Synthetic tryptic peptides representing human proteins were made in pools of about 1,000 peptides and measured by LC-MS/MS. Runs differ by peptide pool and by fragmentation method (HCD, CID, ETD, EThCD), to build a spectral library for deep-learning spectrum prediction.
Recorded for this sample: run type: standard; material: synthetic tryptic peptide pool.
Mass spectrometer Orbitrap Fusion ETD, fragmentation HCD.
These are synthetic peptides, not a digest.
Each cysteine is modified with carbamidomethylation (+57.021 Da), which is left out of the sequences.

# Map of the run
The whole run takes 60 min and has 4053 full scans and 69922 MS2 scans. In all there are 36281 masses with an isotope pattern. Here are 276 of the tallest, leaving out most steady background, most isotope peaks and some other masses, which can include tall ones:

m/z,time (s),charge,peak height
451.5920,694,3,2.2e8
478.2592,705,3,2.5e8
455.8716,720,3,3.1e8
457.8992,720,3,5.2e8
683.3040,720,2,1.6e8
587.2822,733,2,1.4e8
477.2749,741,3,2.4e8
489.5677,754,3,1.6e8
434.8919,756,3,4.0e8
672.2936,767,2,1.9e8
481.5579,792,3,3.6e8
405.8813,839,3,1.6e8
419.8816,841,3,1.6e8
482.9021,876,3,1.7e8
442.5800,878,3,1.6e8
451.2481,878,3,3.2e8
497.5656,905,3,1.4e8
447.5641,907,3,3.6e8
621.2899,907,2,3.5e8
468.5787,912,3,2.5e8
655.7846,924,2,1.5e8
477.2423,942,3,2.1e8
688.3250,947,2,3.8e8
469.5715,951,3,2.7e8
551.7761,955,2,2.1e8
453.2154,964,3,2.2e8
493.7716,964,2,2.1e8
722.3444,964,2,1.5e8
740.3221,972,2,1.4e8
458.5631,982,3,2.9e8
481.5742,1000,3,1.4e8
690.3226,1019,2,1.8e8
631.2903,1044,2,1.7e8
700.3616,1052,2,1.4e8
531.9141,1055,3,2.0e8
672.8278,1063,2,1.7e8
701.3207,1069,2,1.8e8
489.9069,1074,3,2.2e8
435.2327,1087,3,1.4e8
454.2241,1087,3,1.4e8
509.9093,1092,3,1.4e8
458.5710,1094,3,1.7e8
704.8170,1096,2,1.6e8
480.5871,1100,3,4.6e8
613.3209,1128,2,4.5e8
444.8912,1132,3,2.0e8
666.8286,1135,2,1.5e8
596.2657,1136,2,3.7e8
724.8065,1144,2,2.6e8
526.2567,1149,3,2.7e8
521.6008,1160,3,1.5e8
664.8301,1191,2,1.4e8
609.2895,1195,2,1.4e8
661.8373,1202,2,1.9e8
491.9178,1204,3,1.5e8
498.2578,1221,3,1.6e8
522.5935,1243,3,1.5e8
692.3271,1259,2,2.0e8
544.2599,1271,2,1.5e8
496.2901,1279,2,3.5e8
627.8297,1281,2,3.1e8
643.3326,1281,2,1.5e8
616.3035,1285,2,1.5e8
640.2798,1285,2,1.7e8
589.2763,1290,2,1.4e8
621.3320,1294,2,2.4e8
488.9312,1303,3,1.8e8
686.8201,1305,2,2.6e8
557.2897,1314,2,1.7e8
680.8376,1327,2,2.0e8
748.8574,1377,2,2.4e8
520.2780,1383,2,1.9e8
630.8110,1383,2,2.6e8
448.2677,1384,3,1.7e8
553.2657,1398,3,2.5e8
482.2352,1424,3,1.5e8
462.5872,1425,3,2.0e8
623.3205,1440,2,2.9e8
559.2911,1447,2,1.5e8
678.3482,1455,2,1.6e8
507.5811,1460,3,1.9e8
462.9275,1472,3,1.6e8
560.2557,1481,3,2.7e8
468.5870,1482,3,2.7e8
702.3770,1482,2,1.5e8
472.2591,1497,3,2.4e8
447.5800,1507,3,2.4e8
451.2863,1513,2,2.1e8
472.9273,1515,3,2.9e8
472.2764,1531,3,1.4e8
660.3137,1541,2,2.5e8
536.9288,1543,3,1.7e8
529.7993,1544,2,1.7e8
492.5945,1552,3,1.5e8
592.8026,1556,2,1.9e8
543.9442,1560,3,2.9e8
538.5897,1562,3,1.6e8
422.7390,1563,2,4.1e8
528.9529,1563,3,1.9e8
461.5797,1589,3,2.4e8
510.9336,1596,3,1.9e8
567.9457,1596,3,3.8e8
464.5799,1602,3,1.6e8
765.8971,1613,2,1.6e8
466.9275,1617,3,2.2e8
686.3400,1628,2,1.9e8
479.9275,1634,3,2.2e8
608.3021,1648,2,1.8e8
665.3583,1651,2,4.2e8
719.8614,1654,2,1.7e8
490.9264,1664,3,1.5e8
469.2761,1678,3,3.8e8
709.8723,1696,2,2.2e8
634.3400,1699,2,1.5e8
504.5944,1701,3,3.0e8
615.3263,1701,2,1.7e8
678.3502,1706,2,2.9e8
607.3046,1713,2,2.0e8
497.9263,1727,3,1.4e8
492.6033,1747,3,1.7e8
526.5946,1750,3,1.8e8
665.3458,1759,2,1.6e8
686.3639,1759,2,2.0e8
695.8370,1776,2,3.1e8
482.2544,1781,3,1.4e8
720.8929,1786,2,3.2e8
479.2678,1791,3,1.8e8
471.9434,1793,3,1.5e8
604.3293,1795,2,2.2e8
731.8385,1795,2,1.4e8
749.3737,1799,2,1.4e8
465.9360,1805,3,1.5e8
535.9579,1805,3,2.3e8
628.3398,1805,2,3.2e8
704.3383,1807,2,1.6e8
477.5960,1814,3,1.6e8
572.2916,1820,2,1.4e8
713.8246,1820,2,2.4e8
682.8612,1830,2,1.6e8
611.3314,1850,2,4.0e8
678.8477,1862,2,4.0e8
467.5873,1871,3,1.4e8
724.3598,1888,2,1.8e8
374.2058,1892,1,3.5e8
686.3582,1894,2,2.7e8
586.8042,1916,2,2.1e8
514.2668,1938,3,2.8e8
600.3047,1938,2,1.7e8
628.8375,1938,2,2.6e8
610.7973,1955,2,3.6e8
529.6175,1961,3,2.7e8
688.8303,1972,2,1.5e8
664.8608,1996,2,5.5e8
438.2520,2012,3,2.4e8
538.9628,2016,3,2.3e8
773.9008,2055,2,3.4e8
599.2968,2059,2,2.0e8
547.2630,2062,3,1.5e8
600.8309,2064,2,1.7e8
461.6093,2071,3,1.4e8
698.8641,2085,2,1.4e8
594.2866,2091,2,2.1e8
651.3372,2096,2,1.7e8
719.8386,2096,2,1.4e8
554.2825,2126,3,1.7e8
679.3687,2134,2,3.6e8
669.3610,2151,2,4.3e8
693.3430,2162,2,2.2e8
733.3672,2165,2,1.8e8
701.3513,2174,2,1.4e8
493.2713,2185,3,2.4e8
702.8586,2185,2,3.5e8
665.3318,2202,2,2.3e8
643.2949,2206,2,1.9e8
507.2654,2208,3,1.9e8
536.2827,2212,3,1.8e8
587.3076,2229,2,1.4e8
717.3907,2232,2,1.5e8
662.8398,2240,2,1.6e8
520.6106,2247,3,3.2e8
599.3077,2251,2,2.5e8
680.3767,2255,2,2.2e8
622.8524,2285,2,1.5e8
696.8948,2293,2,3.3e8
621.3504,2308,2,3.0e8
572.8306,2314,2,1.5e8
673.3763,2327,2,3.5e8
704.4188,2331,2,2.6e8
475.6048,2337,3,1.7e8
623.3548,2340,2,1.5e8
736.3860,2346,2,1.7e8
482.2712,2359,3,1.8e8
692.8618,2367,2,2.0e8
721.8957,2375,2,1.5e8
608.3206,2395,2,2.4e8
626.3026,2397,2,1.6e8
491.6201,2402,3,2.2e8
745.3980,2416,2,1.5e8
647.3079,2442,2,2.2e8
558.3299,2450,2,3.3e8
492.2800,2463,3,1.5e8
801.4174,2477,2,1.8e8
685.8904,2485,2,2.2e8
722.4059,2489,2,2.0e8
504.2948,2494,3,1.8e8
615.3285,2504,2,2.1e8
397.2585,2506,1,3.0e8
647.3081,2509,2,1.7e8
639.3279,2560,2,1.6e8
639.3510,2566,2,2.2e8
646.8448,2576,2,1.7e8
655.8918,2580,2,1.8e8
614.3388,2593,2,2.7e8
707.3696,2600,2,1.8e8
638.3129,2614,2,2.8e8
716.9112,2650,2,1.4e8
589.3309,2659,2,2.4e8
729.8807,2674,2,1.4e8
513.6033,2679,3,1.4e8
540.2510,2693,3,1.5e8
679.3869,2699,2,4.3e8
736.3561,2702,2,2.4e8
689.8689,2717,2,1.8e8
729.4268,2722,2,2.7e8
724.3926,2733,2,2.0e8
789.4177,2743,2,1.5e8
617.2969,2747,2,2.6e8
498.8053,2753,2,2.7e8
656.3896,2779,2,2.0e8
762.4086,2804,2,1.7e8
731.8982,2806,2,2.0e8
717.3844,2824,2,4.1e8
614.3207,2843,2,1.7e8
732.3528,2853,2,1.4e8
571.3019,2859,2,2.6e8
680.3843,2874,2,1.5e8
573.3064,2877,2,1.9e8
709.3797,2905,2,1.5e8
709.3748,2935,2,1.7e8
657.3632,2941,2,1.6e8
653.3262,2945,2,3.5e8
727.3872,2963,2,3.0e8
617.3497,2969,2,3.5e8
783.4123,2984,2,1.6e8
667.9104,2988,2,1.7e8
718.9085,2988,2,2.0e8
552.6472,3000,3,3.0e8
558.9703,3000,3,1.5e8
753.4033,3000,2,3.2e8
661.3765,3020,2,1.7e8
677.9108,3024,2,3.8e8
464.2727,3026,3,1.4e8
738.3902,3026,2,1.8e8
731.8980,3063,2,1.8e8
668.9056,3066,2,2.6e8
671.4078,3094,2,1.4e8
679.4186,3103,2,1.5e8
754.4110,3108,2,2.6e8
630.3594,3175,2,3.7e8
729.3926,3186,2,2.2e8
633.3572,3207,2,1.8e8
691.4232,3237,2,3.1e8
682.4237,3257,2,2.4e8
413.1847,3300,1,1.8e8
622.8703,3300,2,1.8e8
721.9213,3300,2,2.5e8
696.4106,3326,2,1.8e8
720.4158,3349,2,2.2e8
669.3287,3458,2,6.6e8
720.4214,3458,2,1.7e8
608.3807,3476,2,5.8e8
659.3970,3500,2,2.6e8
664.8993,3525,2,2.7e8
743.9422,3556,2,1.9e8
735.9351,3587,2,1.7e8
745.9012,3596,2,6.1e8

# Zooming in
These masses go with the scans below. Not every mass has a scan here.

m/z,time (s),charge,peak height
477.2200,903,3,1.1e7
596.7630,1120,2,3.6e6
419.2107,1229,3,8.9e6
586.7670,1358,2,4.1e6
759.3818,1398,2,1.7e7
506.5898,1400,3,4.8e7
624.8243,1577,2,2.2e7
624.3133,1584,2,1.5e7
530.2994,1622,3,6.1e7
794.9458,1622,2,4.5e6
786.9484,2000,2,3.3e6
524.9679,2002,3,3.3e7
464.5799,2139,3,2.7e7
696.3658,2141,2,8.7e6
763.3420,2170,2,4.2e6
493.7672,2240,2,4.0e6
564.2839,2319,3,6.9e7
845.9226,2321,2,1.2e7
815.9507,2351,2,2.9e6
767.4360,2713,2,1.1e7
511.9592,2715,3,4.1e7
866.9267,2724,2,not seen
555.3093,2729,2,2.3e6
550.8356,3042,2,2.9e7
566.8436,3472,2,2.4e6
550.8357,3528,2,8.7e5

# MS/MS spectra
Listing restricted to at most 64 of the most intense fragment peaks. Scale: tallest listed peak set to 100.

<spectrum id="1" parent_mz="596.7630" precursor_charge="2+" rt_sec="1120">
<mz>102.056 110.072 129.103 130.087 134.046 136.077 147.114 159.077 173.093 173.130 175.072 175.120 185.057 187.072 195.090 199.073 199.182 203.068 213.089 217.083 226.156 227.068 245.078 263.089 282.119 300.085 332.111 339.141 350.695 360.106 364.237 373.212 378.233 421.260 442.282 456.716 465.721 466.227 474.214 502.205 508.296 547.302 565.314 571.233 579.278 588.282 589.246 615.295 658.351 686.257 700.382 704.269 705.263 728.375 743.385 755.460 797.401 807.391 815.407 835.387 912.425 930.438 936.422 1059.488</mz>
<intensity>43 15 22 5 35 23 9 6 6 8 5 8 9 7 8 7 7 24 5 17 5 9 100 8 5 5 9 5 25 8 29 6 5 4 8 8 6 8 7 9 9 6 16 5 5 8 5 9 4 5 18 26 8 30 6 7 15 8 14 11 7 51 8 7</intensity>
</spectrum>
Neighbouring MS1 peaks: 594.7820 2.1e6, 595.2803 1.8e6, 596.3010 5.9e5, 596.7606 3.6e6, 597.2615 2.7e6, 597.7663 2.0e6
Ions assigned: y1+ +D at 134.046, y2+ +E at 263.089, b3+ +IIH at 364.237, b4+ +G at 421.260, b5+ +S at 508.296, b6+ +G at 565.314, b7+ +Y at 728.375, b8+ +S at 815.407, b9+ +D at 930.438, b9++ at 465.721, b10+ +E at 1059.488, y2-H2O+ at 245.078, y3-H2O+ at 360.106, b6-H2O+ at 547.302, b8-H2O+ at 797.401, b9-H2O+ at 912.425, b9-H2O++ at 456.716, a2+ at 199.182, a7+ at 700.382, internal SD-CO at 175.072, internal SD-H2O at 185.057, internal HG at 195.090, internal SD at 203.068, internal HGS at 282.119, internal SDE at 332.111, internal HGSG at 339.141, imm E at 102.056, imm H at 110.072, imm Y at 136.077
Potential peptides: {"IIHGSGYSDED": "very strong, 99%"}

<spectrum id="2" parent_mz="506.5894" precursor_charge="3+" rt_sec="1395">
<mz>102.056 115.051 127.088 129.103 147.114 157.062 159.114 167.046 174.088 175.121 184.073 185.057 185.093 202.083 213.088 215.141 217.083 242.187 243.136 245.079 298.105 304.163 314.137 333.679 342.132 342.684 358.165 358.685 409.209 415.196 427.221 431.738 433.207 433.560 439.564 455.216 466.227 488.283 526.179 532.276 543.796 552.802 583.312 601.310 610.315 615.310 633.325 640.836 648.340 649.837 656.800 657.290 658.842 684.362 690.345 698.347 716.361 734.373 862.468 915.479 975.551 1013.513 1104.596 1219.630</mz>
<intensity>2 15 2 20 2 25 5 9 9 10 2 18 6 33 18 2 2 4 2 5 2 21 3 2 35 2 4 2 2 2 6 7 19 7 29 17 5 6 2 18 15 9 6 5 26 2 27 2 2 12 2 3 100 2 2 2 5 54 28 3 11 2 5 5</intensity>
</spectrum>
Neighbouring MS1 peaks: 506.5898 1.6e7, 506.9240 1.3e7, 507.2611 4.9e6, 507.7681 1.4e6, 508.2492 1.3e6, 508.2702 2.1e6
Ions assigned: y1+ +R at 175.121, y2+ +E at 304.163, y3+ +E at 433.207, y4+ +V at 532.276, y5+ +T at 633.325, y6+ +T at 734.373, y7+ +K at 862.468, y7++ at 431.738, y8+ +L at 975.551, y8++ at 488.283, y9+ +E at 1104.596, y9++ at 552.802, y10+ +D at 1219.630, y10++ at 610.315, y11++ +P at 658.842, y11+++ at 439.564, b2+ +SN at 202.083, y3-H2O+ at 415.196, y5-H2O+ at 615.310, y6-H2O+ at 716.361, y6-H2O++ at 358.685, y9-H2O++ at 543.796, y10-H2O++ at 601.310, y11-H2O++ at 649.837, b2-H2O+ at 184.073, b2-NH3+ at 185.057, b5-NH3+ at 526.179, a2+ at 174.088, internal PD-CO at 185.093, internal PD at 213.088, internal EL-CO at 215.141, internal DE-CO at 217.083, internal LK at 242.187, internal EL at 243.136, internal DE at 245.079, internal PDE at 342.132, internal DEL at 358.165, internal PDEL at 455.216, internal PDELK at 583.312, internal PDELKT at 684.362, imm E at 102.056
Potential peptides: {"SNPDELKTTVEER": "very strong, 99%"}

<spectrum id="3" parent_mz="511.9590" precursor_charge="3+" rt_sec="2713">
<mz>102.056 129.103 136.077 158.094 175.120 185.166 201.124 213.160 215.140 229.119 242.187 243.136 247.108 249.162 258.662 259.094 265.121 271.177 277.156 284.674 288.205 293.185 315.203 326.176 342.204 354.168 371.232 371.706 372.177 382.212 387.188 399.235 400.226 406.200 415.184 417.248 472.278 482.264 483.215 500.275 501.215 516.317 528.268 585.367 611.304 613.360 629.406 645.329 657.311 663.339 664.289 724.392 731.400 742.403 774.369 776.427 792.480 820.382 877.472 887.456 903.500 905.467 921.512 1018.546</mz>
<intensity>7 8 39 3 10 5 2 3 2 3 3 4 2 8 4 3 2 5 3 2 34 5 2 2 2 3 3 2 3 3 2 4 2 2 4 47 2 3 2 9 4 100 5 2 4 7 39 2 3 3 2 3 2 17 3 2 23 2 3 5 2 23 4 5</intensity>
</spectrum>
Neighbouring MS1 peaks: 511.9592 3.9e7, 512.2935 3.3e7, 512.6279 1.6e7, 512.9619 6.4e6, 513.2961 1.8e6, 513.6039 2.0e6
Ions assigned: y1+ +R at 175.120, y2+ +L at 288.205, y3+ +E at 417.248, y4+ +V at 516.317, y4++ at 258.662, y5+ +L at 629.406, y5++ at 315.203, y7+ +EY at 921.512, b2+ +IK at 242.187, b3+ +E at 371.232, b4+ +E at 500.275, b5+ +I at 613.360, b6+ +E at 742.403, b6++ at 371.706, b7+ +Y at 905.467, b8+ +L at 1018.546, y1-NH3+ at 158.094, y2-NH3+ at 271.177, y3-H2O+ at 399.235, y3-NH3+ at 400.226, y7-H2O+ at 903.500, b4-H2O+ at 482.264, b6-H2O+ at 724.392, b7-H2O+ at 887.456, a4+ at 472.278, a5+ at 585.367, a7+ at 877.472, internal LV-CO at 185.166, internal VE-CO at 201.124, internal LV at 213.160, internal EI-CO at 215.140, internal VE at 229.119, internal EI at 243.136, internal YL-CO at 249.162, internal EE at 259.094, internal YL at 277.156, internal LVE at 342.204, internal EEI-H2O at 354.168, internal EEI at 372.177, internal KEE at 387.188, internal IEY at 406.200, internal EEIE at 501.215, imm E at 102.056, imm Y at 136.077
Potential peptides: {"IKEEIEYLVELR": "very strong, 98%"}

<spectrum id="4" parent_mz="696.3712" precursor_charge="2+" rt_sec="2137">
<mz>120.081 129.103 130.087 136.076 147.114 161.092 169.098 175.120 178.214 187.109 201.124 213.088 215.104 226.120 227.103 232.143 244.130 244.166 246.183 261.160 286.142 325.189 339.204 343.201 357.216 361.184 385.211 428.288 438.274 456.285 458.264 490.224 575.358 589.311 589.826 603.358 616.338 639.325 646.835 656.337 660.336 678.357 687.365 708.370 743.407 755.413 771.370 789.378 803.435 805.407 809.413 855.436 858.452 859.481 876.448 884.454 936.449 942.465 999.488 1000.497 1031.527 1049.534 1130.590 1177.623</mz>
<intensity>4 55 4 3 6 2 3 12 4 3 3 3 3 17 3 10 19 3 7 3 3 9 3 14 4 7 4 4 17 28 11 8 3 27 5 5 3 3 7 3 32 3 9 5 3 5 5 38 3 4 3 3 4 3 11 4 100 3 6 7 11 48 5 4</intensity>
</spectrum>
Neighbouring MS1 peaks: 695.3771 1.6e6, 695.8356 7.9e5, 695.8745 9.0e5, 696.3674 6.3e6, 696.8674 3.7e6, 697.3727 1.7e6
Ions assigned: y1+ +R at 175.120, y2+ +G at 232.143, y3+ +E at 361.184, y4+ +E at 490.224, y6+ +AV at 660.336, y7+ +E at 789.378, y8+ +F at 936.449, y9+ +L at 1049.534, y10+ +K at 1177.623, y11++ +D at 646.835, b2+ +VD at 215.104, b3+ +K at 343.201, b4+ +L at 456.285, b5+ +F at 603.358, b7+ +EA at 803.435, y7-H2O+ at 771.370, b3-H2O+ at 325.189, b4-H2O+ at 438.274, a2+ at 187.109, a4+ at 428.288, a5+ at 575.358, precursor-H2O++ at 687.365, internal DK at 244.130, internal LF at 261.160, internal DKL at 357.216, imm F at 120.081
Potential peptides: {"VDKLFEAVEEGR": "strong, 90%"}

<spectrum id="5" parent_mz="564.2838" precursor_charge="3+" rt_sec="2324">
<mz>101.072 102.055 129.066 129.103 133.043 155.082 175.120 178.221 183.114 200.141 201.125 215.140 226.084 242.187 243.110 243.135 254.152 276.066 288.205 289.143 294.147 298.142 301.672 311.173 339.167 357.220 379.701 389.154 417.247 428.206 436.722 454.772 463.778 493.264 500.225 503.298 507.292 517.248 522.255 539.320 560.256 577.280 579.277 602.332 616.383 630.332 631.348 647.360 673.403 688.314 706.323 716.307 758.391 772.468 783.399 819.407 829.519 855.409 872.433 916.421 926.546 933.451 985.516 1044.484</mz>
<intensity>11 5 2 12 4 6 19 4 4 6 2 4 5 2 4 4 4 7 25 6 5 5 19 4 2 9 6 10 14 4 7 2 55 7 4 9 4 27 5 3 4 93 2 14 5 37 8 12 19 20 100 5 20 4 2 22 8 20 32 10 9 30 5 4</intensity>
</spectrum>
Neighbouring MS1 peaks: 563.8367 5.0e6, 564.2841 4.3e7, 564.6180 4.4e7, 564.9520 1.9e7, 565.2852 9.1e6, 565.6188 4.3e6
Ions assigned: y1+ +R at 175.120, y2+ +I at 288.205, y3+ +E at 417.247, y4+ +C at 577.280, y4++ at 289.143, y5+ +E at 706.323, y6+ +L at 819.407, y7+ +N at 933.451, b2+ +KL at 242.187, b3+ +D at 357.220, b4+ +C at 517.248, b5+ +I at 630.332, b6+ +Q at 758.391, b6++ at 379.701, b7+ +N at 872.433, b7++ at 436.722, b8+ +L at 985.516, b8++ at 493.264, y4-NH3+ at 560.256, y5-H2O+ at 688.314, y7-NH3+ at 916.421, y8-NH3+ at 1044.484, y8-H2O++ at 522.255, b4-NH3+ at 500.225, b7-NH3+ at 855.409, b7-NH3++ at 428.206, a5+ at 602.332, internal LE-CO at 215.140, internal QN at 243.110, internal LE at 243.135, internal DC at 276.066, internal LDC at 389.154, imm Q at 101.072, imm E at 102.055, imm C(cam) at 133.043
Potential peptides: {"KLDCIQNLECEIR": "very strong, 99%"}

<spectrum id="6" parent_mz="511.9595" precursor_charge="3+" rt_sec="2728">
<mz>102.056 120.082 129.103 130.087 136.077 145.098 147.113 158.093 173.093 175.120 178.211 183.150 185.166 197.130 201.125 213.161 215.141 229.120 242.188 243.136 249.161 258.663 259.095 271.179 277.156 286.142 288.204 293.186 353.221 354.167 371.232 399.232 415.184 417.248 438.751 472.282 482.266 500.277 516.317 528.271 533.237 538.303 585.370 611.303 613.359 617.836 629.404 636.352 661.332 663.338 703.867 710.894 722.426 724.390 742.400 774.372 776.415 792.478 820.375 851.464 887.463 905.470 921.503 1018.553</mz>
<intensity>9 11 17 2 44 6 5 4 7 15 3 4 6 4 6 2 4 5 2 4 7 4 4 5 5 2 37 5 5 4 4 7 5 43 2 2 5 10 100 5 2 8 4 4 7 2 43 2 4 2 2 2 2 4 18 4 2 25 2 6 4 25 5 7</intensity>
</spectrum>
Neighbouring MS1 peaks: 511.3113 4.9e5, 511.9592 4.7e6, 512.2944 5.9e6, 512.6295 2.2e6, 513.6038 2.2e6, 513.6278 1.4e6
The same precursor as scan 3 and at about the same time. The peaks in common include scan 3's b8+, y1+, y2+, y3+, y4+, y4++, y5+ and y7+.
Ions assigned: y1+ +R at 175.120, y2+ +L at 288.204, y3+ +E at 417.248, y4+ +V at 516.317, y4++ at 258.663, y5+ +L at 629.404, y6+ +Y at 792.478, y7+ +E at 921.503, y11++ at 710.894, b2+ +IK at 242.188, b3+ +E at 371.232, b4+ +E at 500.277, b5+ +I at 613.359, b6+ +E at 742.400, b7+ +Y at 905.470, b8+ +L at 1018.553, y1-NH3+ at 158.093, y2-NH3+ at 271.179, y3-H2O+ at 399.232, b3-H2O+ at 353.221, b4-H2O+ at 482.266, b6-H2O+ at 724.390, b7-H2O+ at 887.463, a4+ at 472.282, a5+ at 585.370, internal LV-CO at 185.166, internal VE-CO at 201.125, internal LV at 213.161, internal EI-CO at 215.141, internal VE at 229.120, internal EI at 243.136, internal YL-CO at 249.161, internal EE at 259.095, internal YL at 277.156, imm E at 102.056, imm Y at 136.077
Potential peptides: {"IKEEIEYLVELR": "very strong, 99%"}

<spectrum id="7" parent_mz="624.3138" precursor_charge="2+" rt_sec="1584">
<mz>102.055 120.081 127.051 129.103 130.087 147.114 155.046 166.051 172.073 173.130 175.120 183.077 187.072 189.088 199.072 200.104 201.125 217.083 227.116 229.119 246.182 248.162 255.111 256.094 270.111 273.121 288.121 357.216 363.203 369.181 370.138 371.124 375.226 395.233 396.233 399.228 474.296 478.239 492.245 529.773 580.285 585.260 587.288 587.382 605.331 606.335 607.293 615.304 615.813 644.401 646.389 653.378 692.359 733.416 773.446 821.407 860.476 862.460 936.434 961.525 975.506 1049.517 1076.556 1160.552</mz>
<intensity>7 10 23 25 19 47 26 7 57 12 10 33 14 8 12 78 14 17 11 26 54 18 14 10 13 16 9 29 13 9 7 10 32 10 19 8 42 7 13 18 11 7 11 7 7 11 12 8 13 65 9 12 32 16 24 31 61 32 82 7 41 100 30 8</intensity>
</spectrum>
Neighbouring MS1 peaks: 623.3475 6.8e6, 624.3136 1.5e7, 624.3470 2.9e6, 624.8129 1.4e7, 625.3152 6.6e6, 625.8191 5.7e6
Ions assigned: y1+ +K at 147.114, y2+ +V at 246.182, y3+ +E at 375.226, y4+ +V at 474.296, y5+ +I at 587.382, y6+ +G at 644.401, y7+ +E at 773.446, y8+ +S at 860.476, y9+ +D at 975.506, y10+ +T at 1076.556, b2+ +GN at 172.073, b3+ +T at 273.121, y1-H2O+ at 129.103, y1-NH3+ at 130.087, y3-H2O+ at 357.216, y10-H2O++ at 529.773, y11-NH3++ at 587.288, b2-NH3+ at 155.046, b3-H2O+ at 255.111, b3-NH3+ at 256.094, b4-H2O+ at 370.138, b4-NH3+ at 371.124, precursor-H2O++ at 615.304, internal EG at 187.072, internal TD-CO at 189.088, internal TD-H2O at 199.072, internal VE-CO at 201.125, internal TD at 217.083, internal VE at 229.119, internal EGIV at 399.228, imm E at 102.055
Potential peptides: {"GNTDSEGIVEVK": "very strong, 99%"}

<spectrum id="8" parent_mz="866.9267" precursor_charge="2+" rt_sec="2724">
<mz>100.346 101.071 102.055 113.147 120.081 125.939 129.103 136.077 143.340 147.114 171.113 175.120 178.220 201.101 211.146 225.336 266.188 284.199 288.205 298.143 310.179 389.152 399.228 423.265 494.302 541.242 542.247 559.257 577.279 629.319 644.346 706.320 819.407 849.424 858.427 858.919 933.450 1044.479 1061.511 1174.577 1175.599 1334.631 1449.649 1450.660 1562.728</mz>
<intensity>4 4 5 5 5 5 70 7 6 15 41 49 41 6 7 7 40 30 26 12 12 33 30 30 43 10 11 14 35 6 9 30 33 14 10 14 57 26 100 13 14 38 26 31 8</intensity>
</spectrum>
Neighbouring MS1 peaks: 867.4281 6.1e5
Against scan 5, the neutral mass is about 42.01 Da heavier. Shared peaks include that scan's y1+, y2+, y4+, y5+, y6+ and y7+. Moved by the same mass: that scan's b2+ to 284.199, b3+ to 399.228, b4+ to 559.257.
Ions assigned: y1+ +R at 175.120, y2+ +I at 288.205, y4+ +CE at 577.279, y5+ +E at 706.320, y6+ +L at 819.407, y7+ +N at 933.450, y8+ +Q at 1061.511, y9+ +I at 1174.577, y10+ +C at 1334.631, y11+ +D at 1449.649, y12+ +L at 1562.728, b1+ +(+42.01)-K at 171.113, b2+ +L at 284.199, b3+ +D at 399.228, b4+ +C at 559.257, y8-NH3+ at 1044.479, b2-H2O+ at 266.188, b4-H2O+ at 541.242, internal LDC at 389.152, imm Q at 101.071, imm E at 102.055, y9+ M+1 at 1175.599, y11+ M+1 at 1450.660
Potential peptides: {"(+42.01)-KLDCIQNLECEIR": "strong, 90%"}

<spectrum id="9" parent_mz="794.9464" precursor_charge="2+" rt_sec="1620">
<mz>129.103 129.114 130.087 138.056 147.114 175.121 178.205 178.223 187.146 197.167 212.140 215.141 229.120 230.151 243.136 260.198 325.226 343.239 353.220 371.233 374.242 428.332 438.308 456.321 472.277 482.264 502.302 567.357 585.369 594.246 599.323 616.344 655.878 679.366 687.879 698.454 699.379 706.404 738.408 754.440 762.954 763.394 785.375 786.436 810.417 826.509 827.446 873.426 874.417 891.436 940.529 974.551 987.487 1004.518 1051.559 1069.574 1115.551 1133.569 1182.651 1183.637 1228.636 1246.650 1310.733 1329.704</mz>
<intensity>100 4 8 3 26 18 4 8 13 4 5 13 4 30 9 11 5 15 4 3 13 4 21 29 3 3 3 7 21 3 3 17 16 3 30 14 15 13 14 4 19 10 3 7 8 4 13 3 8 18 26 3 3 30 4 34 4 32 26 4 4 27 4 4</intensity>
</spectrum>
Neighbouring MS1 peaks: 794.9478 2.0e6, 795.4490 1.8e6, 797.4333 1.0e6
Ions assigned: y1+ +K at 147.114, y2+ +I at 260.198, y3+ +N at 374.242, y4+ +Q at 502.302, y5+ +N at 616.344, y6+ +M(+15.99) at 763.394, y7+ +Q at 891.436, y8+ +L at 1004.518, y9+ +E at 1133.569, y10+ +L at 1246.650, y11++ +K at 687.879, y12++ +T at 738.408, b2+ +IT at 215.141, b3+ +K at 343.239, b4+ +L at 456.321, b5+ +E at 585.369, b6+ +L at 698.454, b7+ +Q at 826.509, b11+ at 1329.704, y1-H2O+ at 129.103, y1-NH3+ at 130.087, y5-NH3+ at 599.323, y6-CH4SO+ at 699.379, y7-CH4SO+ at 827.446, y7-NH3+ at 874.417, y8-CH4SO+ at 940.529, y8-NH3+ at 987.487, y9-H2O+ at 1115.551, y10-CH4SO+ at 1182.651, y10-H2O+ at 1228.636, y11-CH4SO++ at 655.878, y11-NH3++ at 679.366, y12-CH4SO++ at 706.404, b3-H2O+ at 325.226, b4-H2O+ at 438.308, b5-H2O+ at 567.357, b9-H2O+ at 1069.574, a2+ at 187.146, a4+ at 428.332, precursor-CH4SO++ at 762.954, precursor-NH3++ at 786.436, internal TK-H2O at 212.140, internal TK at 230.151, internal LE at 243.136, internal KLE-H2O at 353.220, internal KLE at 371.233, internal TKLE at 472.277, y10-CH4SO+ M+1 at 1183.637
Potential peptides: {"ITKLELQM(+15.99)NQNIK": "very strong, 99%"}

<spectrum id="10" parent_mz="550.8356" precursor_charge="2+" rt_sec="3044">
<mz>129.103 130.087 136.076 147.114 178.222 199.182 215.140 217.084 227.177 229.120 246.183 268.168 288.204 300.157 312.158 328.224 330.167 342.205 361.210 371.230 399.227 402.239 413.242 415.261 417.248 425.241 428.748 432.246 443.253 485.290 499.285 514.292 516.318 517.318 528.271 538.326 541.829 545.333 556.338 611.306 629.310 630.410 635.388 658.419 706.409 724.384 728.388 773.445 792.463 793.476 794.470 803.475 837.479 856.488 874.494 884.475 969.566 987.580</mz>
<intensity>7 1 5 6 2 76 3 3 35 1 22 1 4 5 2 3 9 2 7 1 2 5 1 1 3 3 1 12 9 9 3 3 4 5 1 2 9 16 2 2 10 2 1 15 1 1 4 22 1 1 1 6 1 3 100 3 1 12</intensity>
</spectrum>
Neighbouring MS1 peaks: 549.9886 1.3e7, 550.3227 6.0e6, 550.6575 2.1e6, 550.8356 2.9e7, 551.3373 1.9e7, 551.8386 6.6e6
Ions assigned: y1+ +K at 147.114, y2+ +V at 246.183, y3+ +D at 361.210, y4+ +A at 432.246, y5+ +L at 545.333, y6+ +I at 658.419, y7+ +D at 773.445, y8+ +T at 874.494, y9+ +L at 987.580, b2+ +LL at 227.177, b3+ +T at 328.224, b4+ +D at 443.253, b5+ +I at 556.338, y1-H2O+ at 129.103, y1-NH3+ at 130.087, y8-H2O+ at 856.488, y8-H2O++ at 428.748, y9-H2O+ at 969.566, y9-H2O++ at 485.290, b4-H2O+ at 425.241, b5-H2O+ at 538.326, b8-H2O+ at 837.479, a2+ at 199.182, a4+ at 415.261, precursor-H2O++ at 541.829, internal LT at 215.140, internal TD at 217.084, internal DI at 229.120, internal LAD at 300.157, internal LTD-H2O at 312.158, internal LTD at 330.167, internal DIL at 342.205, internal LADV at 399.227, internal DILA at 413.242
Potential peptides: {"LLTDILADVK": "very strong, 99%"}

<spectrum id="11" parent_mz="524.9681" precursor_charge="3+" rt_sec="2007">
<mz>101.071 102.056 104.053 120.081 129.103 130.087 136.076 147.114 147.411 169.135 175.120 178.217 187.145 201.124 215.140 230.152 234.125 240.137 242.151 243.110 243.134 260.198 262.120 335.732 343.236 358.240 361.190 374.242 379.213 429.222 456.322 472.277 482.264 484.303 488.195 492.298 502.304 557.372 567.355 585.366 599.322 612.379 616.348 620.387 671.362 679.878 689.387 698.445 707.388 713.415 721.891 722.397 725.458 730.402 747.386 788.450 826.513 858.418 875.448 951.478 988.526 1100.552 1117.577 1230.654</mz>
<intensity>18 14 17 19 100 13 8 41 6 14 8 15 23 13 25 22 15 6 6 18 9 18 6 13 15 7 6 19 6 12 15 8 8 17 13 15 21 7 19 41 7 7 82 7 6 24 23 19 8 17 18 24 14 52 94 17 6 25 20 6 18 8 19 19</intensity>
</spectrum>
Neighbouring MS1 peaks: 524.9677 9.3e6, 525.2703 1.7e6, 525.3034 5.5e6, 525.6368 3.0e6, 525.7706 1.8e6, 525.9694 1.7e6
Compared with scan 9, the neutral mass is about 16.00 Da lighter. The peaks in common include scan 9's b5+, b6+, b7+, y1+, y2+, y3+, y4+ and y5+. Moved by the same mass: that scan's y6+ to 747.386, y7+ to 875.448, y8+ to 988.526, y9+ to 1117.577, y10+ to 1230.654.
Ions assigned: y1+ +K at 147.114, y2+ +I at 260.198, y3+ +N at 374.242, y4+ +Q at 502.304, y5+ +N at 616.348, y6+ +M at 747.386, y7+ +Q at 875.448, y8+ +L at 988.526, y9+ +E at 1117.577, y10+ +L at 1230.654, y11++ +K at 679.878, y12++ +T at 730.402, b2+ +IT at 215.140, b3+ +K at 343.236, b4+ +L at 456.322, b5+ +E at 585.366, b6+ +L at 698.445, b7+ +Q at 826.513, y1-H2O+ at 129.103, y1-NH3+ at 130.087, y5-NH3+ at 599.322, y7-NH3+ at 858.418, y9-NH3+ at 1100.552, y11-NH3++ at 671.362, y12-NH3++ at 721.891, b5-H2O+ at 567.355, a2+ at 187.145, a5+ at 557.372, internal TK at 230.152, internal LQ at 242.151, internal NQ at 243.110, internal LE at 243.134, internal TKLE at 472.277, internal MNQN at 488.195, imm Q at 101.071, imm E at 102.056, imm M at 104.053, y12-NH3++ M+1 at 722.397
Potential peptides: {"ITKLELQMNQNIK": "very strong, 99%"}

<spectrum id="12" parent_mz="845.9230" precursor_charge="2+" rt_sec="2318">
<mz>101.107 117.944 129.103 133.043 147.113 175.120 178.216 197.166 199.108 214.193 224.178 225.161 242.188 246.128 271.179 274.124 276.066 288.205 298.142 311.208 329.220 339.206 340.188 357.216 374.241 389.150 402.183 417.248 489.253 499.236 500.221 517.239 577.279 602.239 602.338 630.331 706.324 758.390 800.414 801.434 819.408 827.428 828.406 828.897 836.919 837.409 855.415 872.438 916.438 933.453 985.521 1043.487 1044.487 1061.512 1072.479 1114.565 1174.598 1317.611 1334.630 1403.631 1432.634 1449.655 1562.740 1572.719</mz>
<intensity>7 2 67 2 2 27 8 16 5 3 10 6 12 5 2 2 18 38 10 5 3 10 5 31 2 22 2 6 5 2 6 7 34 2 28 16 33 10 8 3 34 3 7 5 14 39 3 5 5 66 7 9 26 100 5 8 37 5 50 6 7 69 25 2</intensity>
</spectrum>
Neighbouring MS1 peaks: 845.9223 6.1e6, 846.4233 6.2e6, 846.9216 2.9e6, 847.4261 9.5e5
Same neutral mass as scan 5, at another charge and at about the same time. The peaks in common include scan 5's b8+, y1+, y2+, y3+, y4+, y5+, y6+ and y7+.
Ions assigned: y1+ +R at 175.120, y2+ +I at 288.205, y3+ +E at 417.248, y4+ +C at 577.279, y5+ +E at 706.324, y6+ +L at 819.408, y7+ +N at 933.453, y8+ +Q at 1061.512, y9+ +I at 1174.598, y10+ +C at 1334.630, y11+ +D at 1449.655, y12+ +L at 1562.740, b2+ +KL at 242.188, b3+ +D at 357.216, b5+ +CI at 630.331, b6+ +Q at 758.390, b7+ +N at 872.438, b8+ +L at 985.521, b9+ +E at 1114.565, b11+ +CE at 1403.631, y2-NH3+ at 271.179, y8-NH3+ at 1044.487, y10-NH3+ at 1317.611, y11-NH3+ at 1432.634, b2-H2O+ at 224.178, b2-NH3+ at 225.161, b3-H2O+ at 339.206, b3-NH3+ at 340.188, b4-H2O+ at 499.236, b4-NH3+ at 500.221, b7-NH3+ at 855.415, a1+ at 101.107, a2+ at 214.193, a3+ at 329.220, a5+ at 602.338, precursor-H2O++ at 836.919, precursor-NH3++ at 837.409, internal CI-CO at 246.128, internal CI at 274.124, internal DC at 276.066, internal LDC at 389.150, internal CIQ at 402.183, imm C(cam) at 133.043
Potential peptides: {"KLDCIQNLECEIR": "very strong, 99%"}

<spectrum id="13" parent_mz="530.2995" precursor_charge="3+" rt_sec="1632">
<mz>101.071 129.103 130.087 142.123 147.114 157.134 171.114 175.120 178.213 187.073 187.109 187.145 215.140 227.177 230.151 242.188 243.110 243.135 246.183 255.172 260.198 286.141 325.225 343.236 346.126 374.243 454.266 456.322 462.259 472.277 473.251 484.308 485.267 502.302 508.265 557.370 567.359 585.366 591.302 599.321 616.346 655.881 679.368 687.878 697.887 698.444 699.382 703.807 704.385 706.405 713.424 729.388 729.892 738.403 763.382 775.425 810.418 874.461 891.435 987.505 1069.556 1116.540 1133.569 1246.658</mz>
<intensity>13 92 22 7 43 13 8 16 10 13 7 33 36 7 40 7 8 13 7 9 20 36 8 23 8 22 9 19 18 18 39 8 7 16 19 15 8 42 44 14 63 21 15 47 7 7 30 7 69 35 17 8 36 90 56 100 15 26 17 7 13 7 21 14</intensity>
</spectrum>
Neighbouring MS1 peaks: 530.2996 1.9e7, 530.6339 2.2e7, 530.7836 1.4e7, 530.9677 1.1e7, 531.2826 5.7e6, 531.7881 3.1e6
The same neutral mass as scan 9, at another charge and at about the same time. Recurring here: that scan's y4+, y5+, y6+, y7+, y9+, y10+, y11++ and y12++.
Ions assigned: y1+ +K at 147.114, y2+ +I at 260.198, y3+ +N at 374.243, y4+ +Q at 502.302, y5+ +N at 616.346, y6+ +M(+15.99) at 763.382, y7+ +Q at 891.435, y9+ +EL at 1133.569, y10+ +L at 1246.658, y11++ +K at 687.878, y12++ +T at 738.403, b2+ +IT at 215.140, b3+ +K at 343.236, b4+ +L at 456.322, b5+ +E at 585.366, b6+ +L at 698.444, y1-H2O+ at 129.103, y1-NH3+ at 130.087, y2-H2O+ at 242.188, y5-NH3+ at 599.321, y6-CH4SO+ at 699.382, y8-NH3+ at 987.505, y9-CH4SO+ at 1069.556, y9-NH3+ at 1116.540, y11-CH4SO++ at 655.881, y11-NH3++ at 679.368, y12-CH4SO++ at 706.405, y12-NH3++ at 729.892, b3-H2O+ at 325.225, b5-H2O+ at 567.359, a2+ at 187.145, a5+ at 557.370, internal TK at 230.151, internal NQ at 243.110, internal LE at 243.135, internal TKLE at 472.277, imm Q at 101.071
Potential peptides: {"ITKLELQM(+15.99)NQNIK": "very strong, 99%"}

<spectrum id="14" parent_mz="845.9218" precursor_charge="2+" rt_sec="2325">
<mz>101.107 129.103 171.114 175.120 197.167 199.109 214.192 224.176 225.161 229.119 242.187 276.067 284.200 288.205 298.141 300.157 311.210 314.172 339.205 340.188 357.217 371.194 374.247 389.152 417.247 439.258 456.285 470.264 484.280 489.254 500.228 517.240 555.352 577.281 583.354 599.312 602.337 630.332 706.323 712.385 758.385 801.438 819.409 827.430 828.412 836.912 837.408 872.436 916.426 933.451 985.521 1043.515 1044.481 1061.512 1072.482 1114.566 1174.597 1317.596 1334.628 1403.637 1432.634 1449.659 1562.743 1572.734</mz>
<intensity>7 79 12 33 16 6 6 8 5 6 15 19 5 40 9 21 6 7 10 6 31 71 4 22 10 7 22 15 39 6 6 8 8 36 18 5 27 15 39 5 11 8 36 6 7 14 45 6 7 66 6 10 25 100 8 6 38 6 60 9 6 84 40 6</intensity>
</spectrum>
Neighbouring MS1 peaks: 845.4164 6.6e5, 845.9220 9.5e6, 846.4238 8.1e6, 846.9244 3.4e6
The same neutral mass as scan 5, in a different charge state and at about the same time. Recurring here: that scan's b8+, y1+, y2+, y3+, y4+, y5+, y6+ and y7+.
Ions assigned: y1+ +R at 175.120, y2+ +I at 288.205, y3+ +E at 417.247, y4+ +C at 577.281, y5+ +E at 706.323, y6+ +L at 819.409, y7+ +N at 933.451, y8+ +Q at 1061.512, y9+ +I at 1174.597, y10+ +C at 1334.628, y11+ +D at 1449.659, y12+ +L at 1562.743, b2+ +KL at 242.187, b3+ +D at 357.217, b5+ +CI at 630.332, b6+ +Q at 758.385, b7+ +N at 872.436, b8+ +L at 985.521, b9+ +E at 1114.566, b11+ +CE at 1403.637, y7-NH3+ at 916.426, y8-NH3+ at 1044.481, y10-NH3+ at 1317.596, y11-NH3+ at 1432.634, b2-H2O+ at 224.176, b2-NH3+ at 225.161, b3-H2O+ at 339.205, b3-NH3+ at 340.188, a1+ at 101.107, a2+ at 214.192, a5+ at 602.337, precursor-H2O++ at 836.912, precursor-NH3++ at 837.408, internal LD at 229.119, internal DC at 276.067, internal LDC at 389.152
Potential peptides: {"KLDCIQNLECEIR": "very strong, 99%"}

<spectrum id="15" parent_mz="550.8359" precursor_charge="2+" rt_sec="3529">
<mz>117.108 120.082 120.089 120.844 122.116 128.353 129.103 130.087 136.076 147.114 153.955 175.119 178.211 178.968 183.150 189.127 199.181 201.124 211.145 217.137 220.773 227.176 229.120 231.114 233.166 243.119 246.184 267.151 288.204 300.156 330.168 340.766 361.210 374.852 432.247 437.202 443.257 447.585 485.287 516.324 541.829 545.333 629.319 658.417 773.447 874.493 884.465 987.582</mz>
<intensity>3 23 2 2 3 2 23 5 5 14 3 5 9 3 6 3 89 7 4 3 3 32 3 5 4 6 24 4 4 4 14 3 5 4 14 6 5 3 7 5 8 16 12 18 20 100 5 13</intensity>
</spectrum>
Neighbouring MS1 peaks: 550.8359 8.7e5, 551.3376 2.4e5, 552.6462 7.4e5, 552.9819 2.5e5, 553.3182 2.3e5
Same precursor as scan 10, but 8 min later. The peaks in common include that scan's y2+, y3+, y4+, y5+, y6+, y7+, y8+ and y9+.
Ions assigned: y1+ +K at 147.114, y2+ +V at 246.184, y3+ +D at 361.210, y4+ +A at 432.247, y5+ +L at 545.333, y6+ +I at 658.417, y7+ +D at 773.447, y8+ +T at 874.493, y9+ +L at 987.582, b2+ +LL at 227.176, b4+ +TD at 443.257, y1-H2O+ at 129.103, y1-NH3+ at 130.087, y9-H2O++ at 485.287, a2+ at 199.181, precursor-H2O++ at 541.829, internal DI-CO at 201.124, internal DI at 229.120, internal LAD at 300.156, internal LTD at 330.168
Potential peptides: {"LLTDILADVK": "very strong, 99%"}

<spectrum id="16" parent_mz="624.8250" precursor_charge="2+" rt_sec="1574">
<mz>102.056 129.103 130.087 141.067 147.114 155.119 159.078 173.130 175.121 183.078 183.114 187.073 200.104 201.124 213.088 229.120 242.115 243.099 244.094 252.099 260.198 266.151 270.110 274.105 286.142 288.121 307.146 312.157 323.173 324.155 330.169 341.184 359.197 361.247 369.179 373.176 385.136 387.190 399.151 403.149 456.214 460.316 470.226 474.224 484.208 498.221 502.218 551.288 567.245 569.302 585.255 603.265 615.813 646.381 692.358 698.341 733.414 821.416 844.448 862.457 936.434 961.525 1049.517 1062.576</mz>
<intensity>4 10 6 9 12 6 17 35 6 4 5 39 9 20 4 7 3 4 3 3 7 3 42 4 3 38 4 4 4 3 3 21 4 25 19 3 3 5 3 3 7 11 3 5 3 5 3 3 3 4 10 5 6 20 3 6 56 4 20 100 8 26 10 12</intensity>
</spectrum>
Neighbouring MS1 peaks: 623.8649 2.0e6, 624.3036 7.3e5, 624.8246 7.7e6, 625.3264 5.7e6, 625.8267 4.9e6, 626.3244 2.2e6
Ions assigned: y1+ +K at 147.114, y2+ +I at 260.198, y3+ +T at 361.247, y4+ +V at 460.316, y6+ +GE at 646.381, y7+ +S at 733.414, y8+ +E at 862.457, y9+ +V at 961.525, y10+ +T at 1062.576, b2+ +GE at 187.073, b3+ +T at 288.121, b4+ +V at 387.190, b6+ +ES at 603.265, y1-H2O+ at 129.103, y1-NH3+ at 130.087, y8-H2O+ at 844.448, b3-H2O+ at 270.110, b4-H2O+ at 369.179, b5-H2O+ at 498.221, b6-H2O+ at 585.255, a2+ at 159.078, a4+ at 359.197, precursor-H2O++ at 615.813, internal TV-CO at 173.130, internal TV-H2O at 183.114, internal TV at 201.124, internal VE at 229.120, internal ESG at 274.105, internal GEV at 286.142, internal ETV-H2O at 312.157, internal ETV at 330.169, internal VESG at 373.176, internal ESGE at 403.149, imm E at 102.056
Potential peptides: {"GETVESGEVTIK": "very strong, 99%"}

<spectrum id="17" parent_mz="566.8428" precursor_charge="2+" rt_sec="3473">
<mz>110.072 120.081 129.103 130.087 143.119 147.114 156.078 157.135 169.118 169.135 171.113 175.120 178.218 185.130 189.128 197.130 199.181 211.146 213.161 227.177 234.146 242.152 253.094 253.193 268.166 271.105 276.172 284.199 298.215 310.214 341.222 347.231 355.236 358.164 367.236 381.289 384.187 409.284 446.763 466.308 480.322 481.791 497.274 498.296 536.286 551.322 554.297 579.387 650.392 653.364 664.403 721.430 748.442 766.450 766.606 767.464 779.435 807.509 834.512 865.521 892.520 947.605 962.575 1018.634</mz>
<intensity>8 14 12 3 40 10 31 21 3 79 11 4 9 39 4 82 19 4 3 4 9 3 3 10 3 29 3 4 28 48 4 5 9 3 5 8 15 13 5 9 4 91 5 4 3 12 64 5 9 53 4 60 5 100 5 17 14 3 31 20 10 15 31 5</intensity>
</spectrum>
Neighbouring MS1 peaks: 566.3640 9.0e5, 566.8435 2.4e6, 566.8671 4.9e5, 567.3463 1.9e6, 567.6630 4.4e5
Ions assigned: y1+ +H at 156.078, y2+ +D at 271.105, y3+ +L at 384.187, y4+ +L at 497.274, y5+ +G at 554.297, y6+ +V at 653.364, y7+ +L at 766.450, y8+ +V at 865.521, y9+ +P at 962.575, y9++ at 481.791, b2+ +GI at 171.113, b3+ +P at 268.166, b4+ +V at 367.236, b5+ +L at 480.322, b6+ +V at 579.387, y2-H2O+ at 253.094, y5-H2O+ at 536.286, y7-H2O+ at 748.442, a2+ at 143.119, internal PV-CO at 169.135, internal PV at 197.130, internal LL-CO at 199.181, internal IP at 211.146, internal VL at 213.161, internal LL at 227.177, internal GLL at 284.199, internal IPV at 310.214, internal PVLV at 409.284, internal PVLVG at 466.308, imm H at 110.072, y7+ M+1 at 767.464
Potential peptides: {"GIPVLVGLLDH": "very strong, 99%"}

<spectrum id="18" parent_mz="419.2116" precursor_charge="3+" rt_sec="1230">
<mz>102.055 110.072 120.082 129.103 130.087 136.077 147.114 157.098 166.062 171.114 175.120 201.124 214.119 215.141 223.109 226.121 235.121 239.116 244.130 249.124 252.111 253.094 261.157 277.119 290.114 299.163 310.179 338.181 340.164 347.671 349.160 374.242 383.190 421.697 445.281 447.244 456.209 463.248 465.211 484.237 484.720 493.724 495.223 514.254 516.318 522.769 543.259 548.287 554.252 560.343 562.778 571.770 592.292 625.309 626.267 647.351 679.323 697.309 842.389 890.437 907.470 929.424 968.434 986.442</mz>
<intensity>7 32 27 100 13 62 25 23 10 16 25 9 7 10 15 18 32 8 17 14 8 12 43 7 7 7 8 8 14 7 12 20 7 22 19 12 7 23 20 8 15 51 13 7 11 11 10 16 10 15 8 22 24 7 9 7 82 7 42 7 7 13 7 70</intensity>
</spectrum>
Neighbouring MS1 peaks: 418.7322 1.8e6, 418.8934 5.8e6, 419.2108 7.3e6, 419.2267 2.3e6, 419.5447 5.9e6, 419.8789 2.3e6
Ions assigned: y1+ +R at 175.120, y3+ +CK at 463.248, y4+ +E at 592.292, y5+ +S at 679.323, y5++ at 340.164, y6+ +Y at 842.389, y6++ at 421.697, y7+ +S at 929.424, y7++ at 465.211, y8+ +G at 986.442, y8++ at 493.724, y9++ +V at 543.259, y10++ +G at 571.770, b2+ +IG at 171.114, y7-H2O++ at 456.209, y8-H2O+ at 968.434, y8-H2O++ at 484.720, internal GV-CO at 129.103, internal GV at 157.098, internal GVG at 214.119, internal VGS-H2O at 226.121, internal VGS at 244.130, imm E at 102.055, imm Y at 136.077
Potential peptides: {"IGVGSYSECKR": "very strong, 99%"}

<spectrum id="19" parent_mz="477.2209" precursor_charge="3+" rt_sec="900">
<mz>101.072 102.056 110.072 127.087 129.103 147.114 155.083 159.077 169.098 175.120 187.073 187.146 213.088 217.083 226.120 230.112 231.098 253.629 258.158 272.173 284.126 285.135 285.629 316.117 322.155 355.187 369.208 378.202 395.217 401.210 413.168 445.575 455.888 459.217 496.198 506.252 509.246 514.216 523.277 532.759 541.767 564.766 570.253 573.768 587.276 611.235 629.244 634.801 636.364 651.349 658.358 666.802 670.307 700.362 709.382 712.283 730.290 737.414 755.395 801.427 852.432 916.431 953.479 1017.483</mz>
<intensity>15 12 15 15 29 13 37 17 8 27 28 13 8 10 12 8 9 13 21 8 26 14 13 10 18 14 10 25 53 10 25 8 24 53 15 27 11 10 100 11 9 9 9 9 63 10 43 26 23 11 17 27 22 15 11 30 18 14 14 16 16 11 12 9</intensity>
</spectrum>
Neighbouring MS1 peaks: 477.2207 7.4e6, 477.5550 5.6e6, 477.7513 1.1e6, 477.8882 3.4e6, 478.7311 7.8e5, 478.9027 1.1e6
Ions assigned: y1+ +R at 175.120, y2+ +M(+15.99) at 322.155, y3+ +H at 459.217, y3++ at 230.112, y4+ +Q at 587.276, y5+ +I at 700.362, y6++ +T at 401.210, y7+ +D at 916.431, y8+ +T at 1017.483, y8++ at 509.246, y9++ +E at 573.768, y11++ +GE at 666.802, b2+ +PG at 155.083, b3+ +E at 284.126, b4+ +E at 413.168, b5+ +T at 514.216, b6+ +D at 629.244, b7+ +T at 730.290, y2-CH4SO+ at 258.158, y3-CH4SO+ at 395.217, y4-CH4SO+ at 523.277, y4-NH3+ at 570.253, y4-NH3++ at 285.629, y5-CH4SO+ at 636.364, y6-CH4SO+ at 737.414, y6-CH4SO++ at 369.208, y7-CH4SO+ at 852.432, y8-CH4SO+ at 953.479, y9-CH4SO++ at 541.767, y9-H2O++ at 564.766, y11-CH4SO++ at 634.801, b6-H2O+ at 611.235, b7-H2O+ at 712.283, a2+ at 127.087, precursor-CH4SO+++ at 455.888, internal GE-CO at 159.077, internal GE at 187.073, internal ET-H2O at 213.088, internal TD at 217.083, internal ET at 231.098, internal GEE at 316.117, imm Q at 101.072, imm E at 102.056, imm H at 110.072
Potential peptides: {"PGEETDTIQHM(+15.99)R": "very strong, 99%"}

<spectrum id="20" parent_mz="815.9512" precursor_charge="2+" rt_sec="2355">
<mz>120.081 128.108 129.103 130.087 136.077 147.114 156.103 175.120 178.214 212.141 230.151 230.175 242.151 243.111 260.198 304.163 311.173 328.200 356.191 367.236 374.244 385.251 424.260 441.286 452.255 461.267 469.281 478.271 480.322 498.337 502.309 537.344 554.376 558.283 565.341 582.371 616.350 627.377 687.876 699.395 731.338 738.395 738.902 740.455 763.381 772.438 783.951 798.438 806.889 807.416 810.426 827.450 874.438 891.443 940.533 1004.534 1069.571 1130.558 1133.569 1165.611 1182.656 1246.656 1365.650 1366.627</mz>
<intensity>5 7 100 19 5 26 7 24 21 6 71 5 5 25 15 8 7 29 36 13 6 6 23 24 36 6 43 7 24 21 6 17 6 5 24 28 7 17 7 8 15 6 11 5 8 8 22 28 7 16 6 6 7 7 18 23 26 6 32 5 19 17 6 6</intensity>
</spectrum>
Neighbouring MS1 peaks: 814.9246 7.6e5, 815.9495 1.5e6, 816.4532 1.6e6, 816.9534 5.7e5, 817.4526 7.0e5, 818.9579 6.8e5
Compared with scan 9, the neutral mass is about 42.01 Da heavier. The peaks in common include scan 9's y5+, y6+, y7+, y8+, y9+, y10+, y11++ and y12++. Shifted by that mass: scan 9's b3+ to 385.251, b4+ to 498.337, b5+ to 627.377, b6+ to 740.455.
Ions assigned: y1+ +K at 147.114, y2+ +I at 260.198, y3+ +N at 374.244, y4+ +Q at 502.309, y5+ +N at 616.350, y6+ +M(+15.99) at 763.381, y7+ +Q at 891.443, y8+ +L at 1004.534, y9+ +E at 1133.569, y10+ +L at 1246.656, y11++ +K at 687.876, y12++ +T at 738.395, b1+ +(+42.01)-I at 156.103, b3+ +TK at 385.251, b4+ +L at 498.337, b5+ +E at 627.377, b6+ +L at 740.455, y1-H2O+ at 129.103, y1-NH3+ at 130.087, y6-CH4SO+ at 699.395, y7-CH4SO+ at 827.450, y8-CH4SO+ at 940.533, y9-CH4SO+ at 1069.571, y9-H2O++ at 558.283, y10-CH4SO+ at 1182.656, b3-H2O+ at 367.236, b4-H2O+ at 480.322, a1+ at 128.108, precursor-CH4SO++ at 783.951, internal QNI at 356.191
Potential peptides: {"(+42.01)-ITKLELQM(+15.99)NQNIK": "strong, 85%"}

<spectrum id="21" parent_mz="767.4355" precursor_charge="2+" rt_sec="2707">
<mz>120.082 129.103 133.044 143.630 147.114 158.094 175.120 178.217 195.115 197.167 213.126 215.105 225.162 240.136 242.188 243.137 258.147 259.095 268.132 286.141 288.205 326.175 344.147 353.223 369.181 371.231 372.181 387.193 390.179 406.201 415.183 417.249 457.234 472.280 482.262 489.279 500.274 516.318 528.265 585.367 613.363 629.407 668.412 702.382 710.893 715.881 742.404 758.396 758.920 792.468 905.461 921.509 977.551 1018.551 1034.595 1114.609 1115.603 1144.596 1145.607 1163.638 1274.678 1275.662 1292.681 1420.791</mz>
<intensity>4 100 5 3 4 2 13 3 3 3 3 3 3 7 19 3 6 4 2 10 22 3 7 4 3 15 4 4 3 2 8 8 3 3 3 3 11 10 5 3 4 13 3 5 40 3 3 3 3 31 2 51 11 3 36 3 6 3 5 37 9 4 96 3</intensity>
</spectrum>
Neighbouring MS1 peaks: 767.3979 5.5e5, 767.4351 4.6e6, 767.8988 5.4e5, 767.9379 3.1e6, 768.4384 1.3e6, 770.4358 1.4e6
Same neutral mass as scan 6, in a different charge state and at about the same time. Shared peaks include that scan's y1+, y2+, y3+, y4+, y5+, y6+, y7+ and y11++.
Ions assigned: y1+ +R at 175.120, y2+ +L at 288.205, y3+ +E at 417.249, y4+ +V at 516.318, y5+ +L at 629.407, y6+ +Y at 792.468, y7+ +E at 921.509, y8+ +I at 1034.595, y9+ +E at 1163.638, y10+ +E at 1292.681, y11++ +K at 710.893, b2+ +IK at 242.188, b3+ +E at 371.231, b4+ +E at 500.274, b5+ +I at 613.363, b6+ +E at 742.404, b7+ +Y at 905.461, b8+ +L at 1018.551, y1-NH3+ at 158.094, y10-H2O+ at 1274.678, y10-NH3+ at 1275.662, y11-NH3++ at 702.382, b2-NH3+ at 225.162, b3-H2O+ at 353.223, b4-H2O+ at 482.262, a4+ at 472.280, a5+ at 585.367, precursor-NH3++ at 758.920, internal KE-H2O at 240.136, internal EI at 243.137, internal KE at 258.147, internal EE at 259.095, internal KEE-H2O at 369.181, internal EEI at 372.181, internal KEE at 387.193, internal IEY at 406.201
Potential peptides: {"IKEEIEYLVELR": "very strong, 99%"}

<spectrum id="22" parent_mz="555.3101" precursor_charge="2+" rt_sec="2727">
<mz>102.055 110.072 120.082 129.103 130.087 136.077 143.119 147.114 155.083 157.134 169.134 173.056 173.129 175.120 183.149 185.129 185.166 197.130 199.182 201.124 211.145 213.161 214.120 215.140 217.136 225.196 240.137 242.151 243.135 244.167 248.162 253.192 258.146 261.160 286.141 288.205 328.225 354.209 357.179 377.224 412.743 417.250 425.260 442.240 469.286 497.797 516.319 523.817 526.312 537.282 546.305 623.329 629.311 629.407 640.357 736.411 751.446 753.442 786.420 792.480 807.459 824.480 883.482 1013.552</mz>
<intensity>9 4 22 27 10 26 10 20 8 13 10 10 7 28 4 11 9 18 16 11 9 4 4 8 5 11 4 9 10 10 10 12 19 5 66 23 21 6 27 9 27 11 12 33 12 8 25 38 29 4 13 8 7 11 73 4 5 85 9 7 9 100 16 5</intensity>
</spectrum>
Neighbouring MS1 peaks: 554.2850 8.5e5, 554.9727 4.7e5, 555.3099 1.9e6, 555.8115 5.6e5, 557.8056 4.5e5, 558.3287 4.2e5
Ions assigned: y1+ +R at 175.120, y2+ +L at 288.205, y3+ +H at 425.260, y4+ +T at 526.312, y5+ +N at 640.357, y6+ +L at 753.442, y6++ at 377.224, y7+ +A at 824.480, y7++ at 412.743, y8++ +L at 469.286, y9++ +G at 497.797, b2+ +DG at 173.056, b3+ +L at 286.141, b4+ +A at 357.179, y5-NH3+ at 623.329, y6-NH3+ at 736.411, y7-NH3+ at 807.459, a3+ at 258.146, precursor-H2O++ at 546.305, internal LA-CO at 157.134, internal LA at 185.129, internal GLA at 242.151, imm H at 110.072
Potential peptides: {"DGLALNTHLR": "very strong, 99%"}

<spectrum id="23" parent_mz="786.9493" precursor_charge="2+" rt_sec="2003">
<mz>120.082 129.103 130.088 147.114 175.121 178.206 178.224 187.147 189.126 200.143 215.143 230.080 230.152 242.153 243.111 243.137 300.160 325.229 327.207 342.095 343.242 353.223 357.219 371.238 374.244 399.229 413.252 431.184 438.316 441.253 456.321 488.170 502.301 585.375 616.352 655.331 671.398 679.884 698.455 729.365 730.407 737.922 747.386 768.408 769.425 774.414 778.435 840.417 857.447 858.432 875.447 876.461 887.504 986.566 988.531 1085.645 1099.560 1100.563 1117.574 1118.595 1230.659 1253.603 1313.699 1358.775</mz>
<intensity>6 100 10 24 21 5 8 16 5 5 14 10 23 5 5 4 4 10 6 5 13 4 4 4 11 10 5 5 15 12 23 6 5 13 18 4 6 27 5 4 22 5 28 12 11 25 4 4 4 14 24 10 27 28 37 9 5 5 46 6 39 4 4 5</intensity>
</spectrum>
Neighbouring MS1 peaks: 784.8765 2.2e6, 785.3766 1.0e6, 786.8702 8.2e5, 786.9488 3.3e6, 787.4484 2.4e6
Same neutral mass as scan 11, at another charge and at about the same time. Recurring here: scan 11's y5+, y6+, y7+, y8+, y9+, y10+, y11++ and y12++.
Ions assigned: y1+ +K at 147.114, y3+ +NI at 374.244, y4+ +Q at 502.301, y5+ +N at 616.352, y6+ +M at 747.386, y7+ +Q at 875.447, y8+ +L at 988.531, y9+ +E at 1117.574, y10+ +L at 1230.659, y11+ +K at 1358.775, y11++ at 679.884, y12++ +T at 730.407, b2+ +IT at 215.143, b3+ +K at 343.242, b4+ +L at 456.321, b5+ +E at 585.375, b6+ +L at 698.455, b11+ at 1313.699, y1-H2O+ at 129.103, y1-NH3+ at 130.088, y3-NH3+ at 357.219, y7-NH3+ at 858.432, y9-H2O+ at 1099.560, y9-NH3+ at 1100.563, b3-H2O+ at 325.229, b4-H2O+ at 438.316, a2+ at 187.147, precursor-NH3++ at 778.435, internal TK at 230.152, internal LQ at 242.153, internal NQ at 243.111, internal LE at 243.137, internal KLE-H2O at 353.223, internal KLE at 371.238, y7+ M+1 at 876.461, y9+ M+1 at 1118.595
Potential peptides: {"ITKLELQMNQNIK": "very strong, 99%"}

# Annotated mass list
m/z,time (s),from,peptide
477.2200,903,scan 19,PGEETDTIQHM(+15.99)R
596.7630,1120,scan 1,IIHGSGYSDED
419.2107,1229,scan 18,IGVGSYSECKR
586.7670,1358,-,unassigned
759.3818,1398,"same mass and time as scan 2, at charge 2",SNPDELKTTVEER
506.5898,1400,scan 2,SNPDELKTTVEER
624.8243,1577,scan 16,GETVESGEVTIK
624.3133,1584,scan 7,GNTDSEGIVEVK
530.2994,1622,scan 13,ITKLELQM(+15.99)NQNIK
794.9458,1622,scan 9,ITKLELQM(+15.99)NQNIK
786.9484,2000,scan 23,ITKLELQMNQNIK
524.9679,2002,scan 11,ITKLELQMNQNIK
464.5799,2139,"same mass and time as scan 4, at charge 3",VDKLFEAVEEGR
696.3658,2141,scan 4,VDKLFEAVEEGR
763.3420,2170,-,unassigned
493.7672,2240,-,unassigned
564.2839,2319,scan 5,KLDCIQNLECEIR
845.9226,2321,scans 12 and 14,KLDCIQNLECEIR
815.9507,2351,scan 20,(+42.01)-ITKLELQM(+15.99)NQNIK
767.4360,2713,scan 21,IKEEIEYLVELR
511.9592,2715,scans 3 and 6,IKEEIEYLVELR
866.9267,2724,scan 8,(+42.01)-KLDCIQNLECEIR
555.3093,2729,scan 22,DGLALNTHLR
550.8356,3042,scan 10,LLTDILADVK
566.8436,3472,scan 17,GIPVLVGLLDH
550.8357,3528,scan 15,LLTDILADVK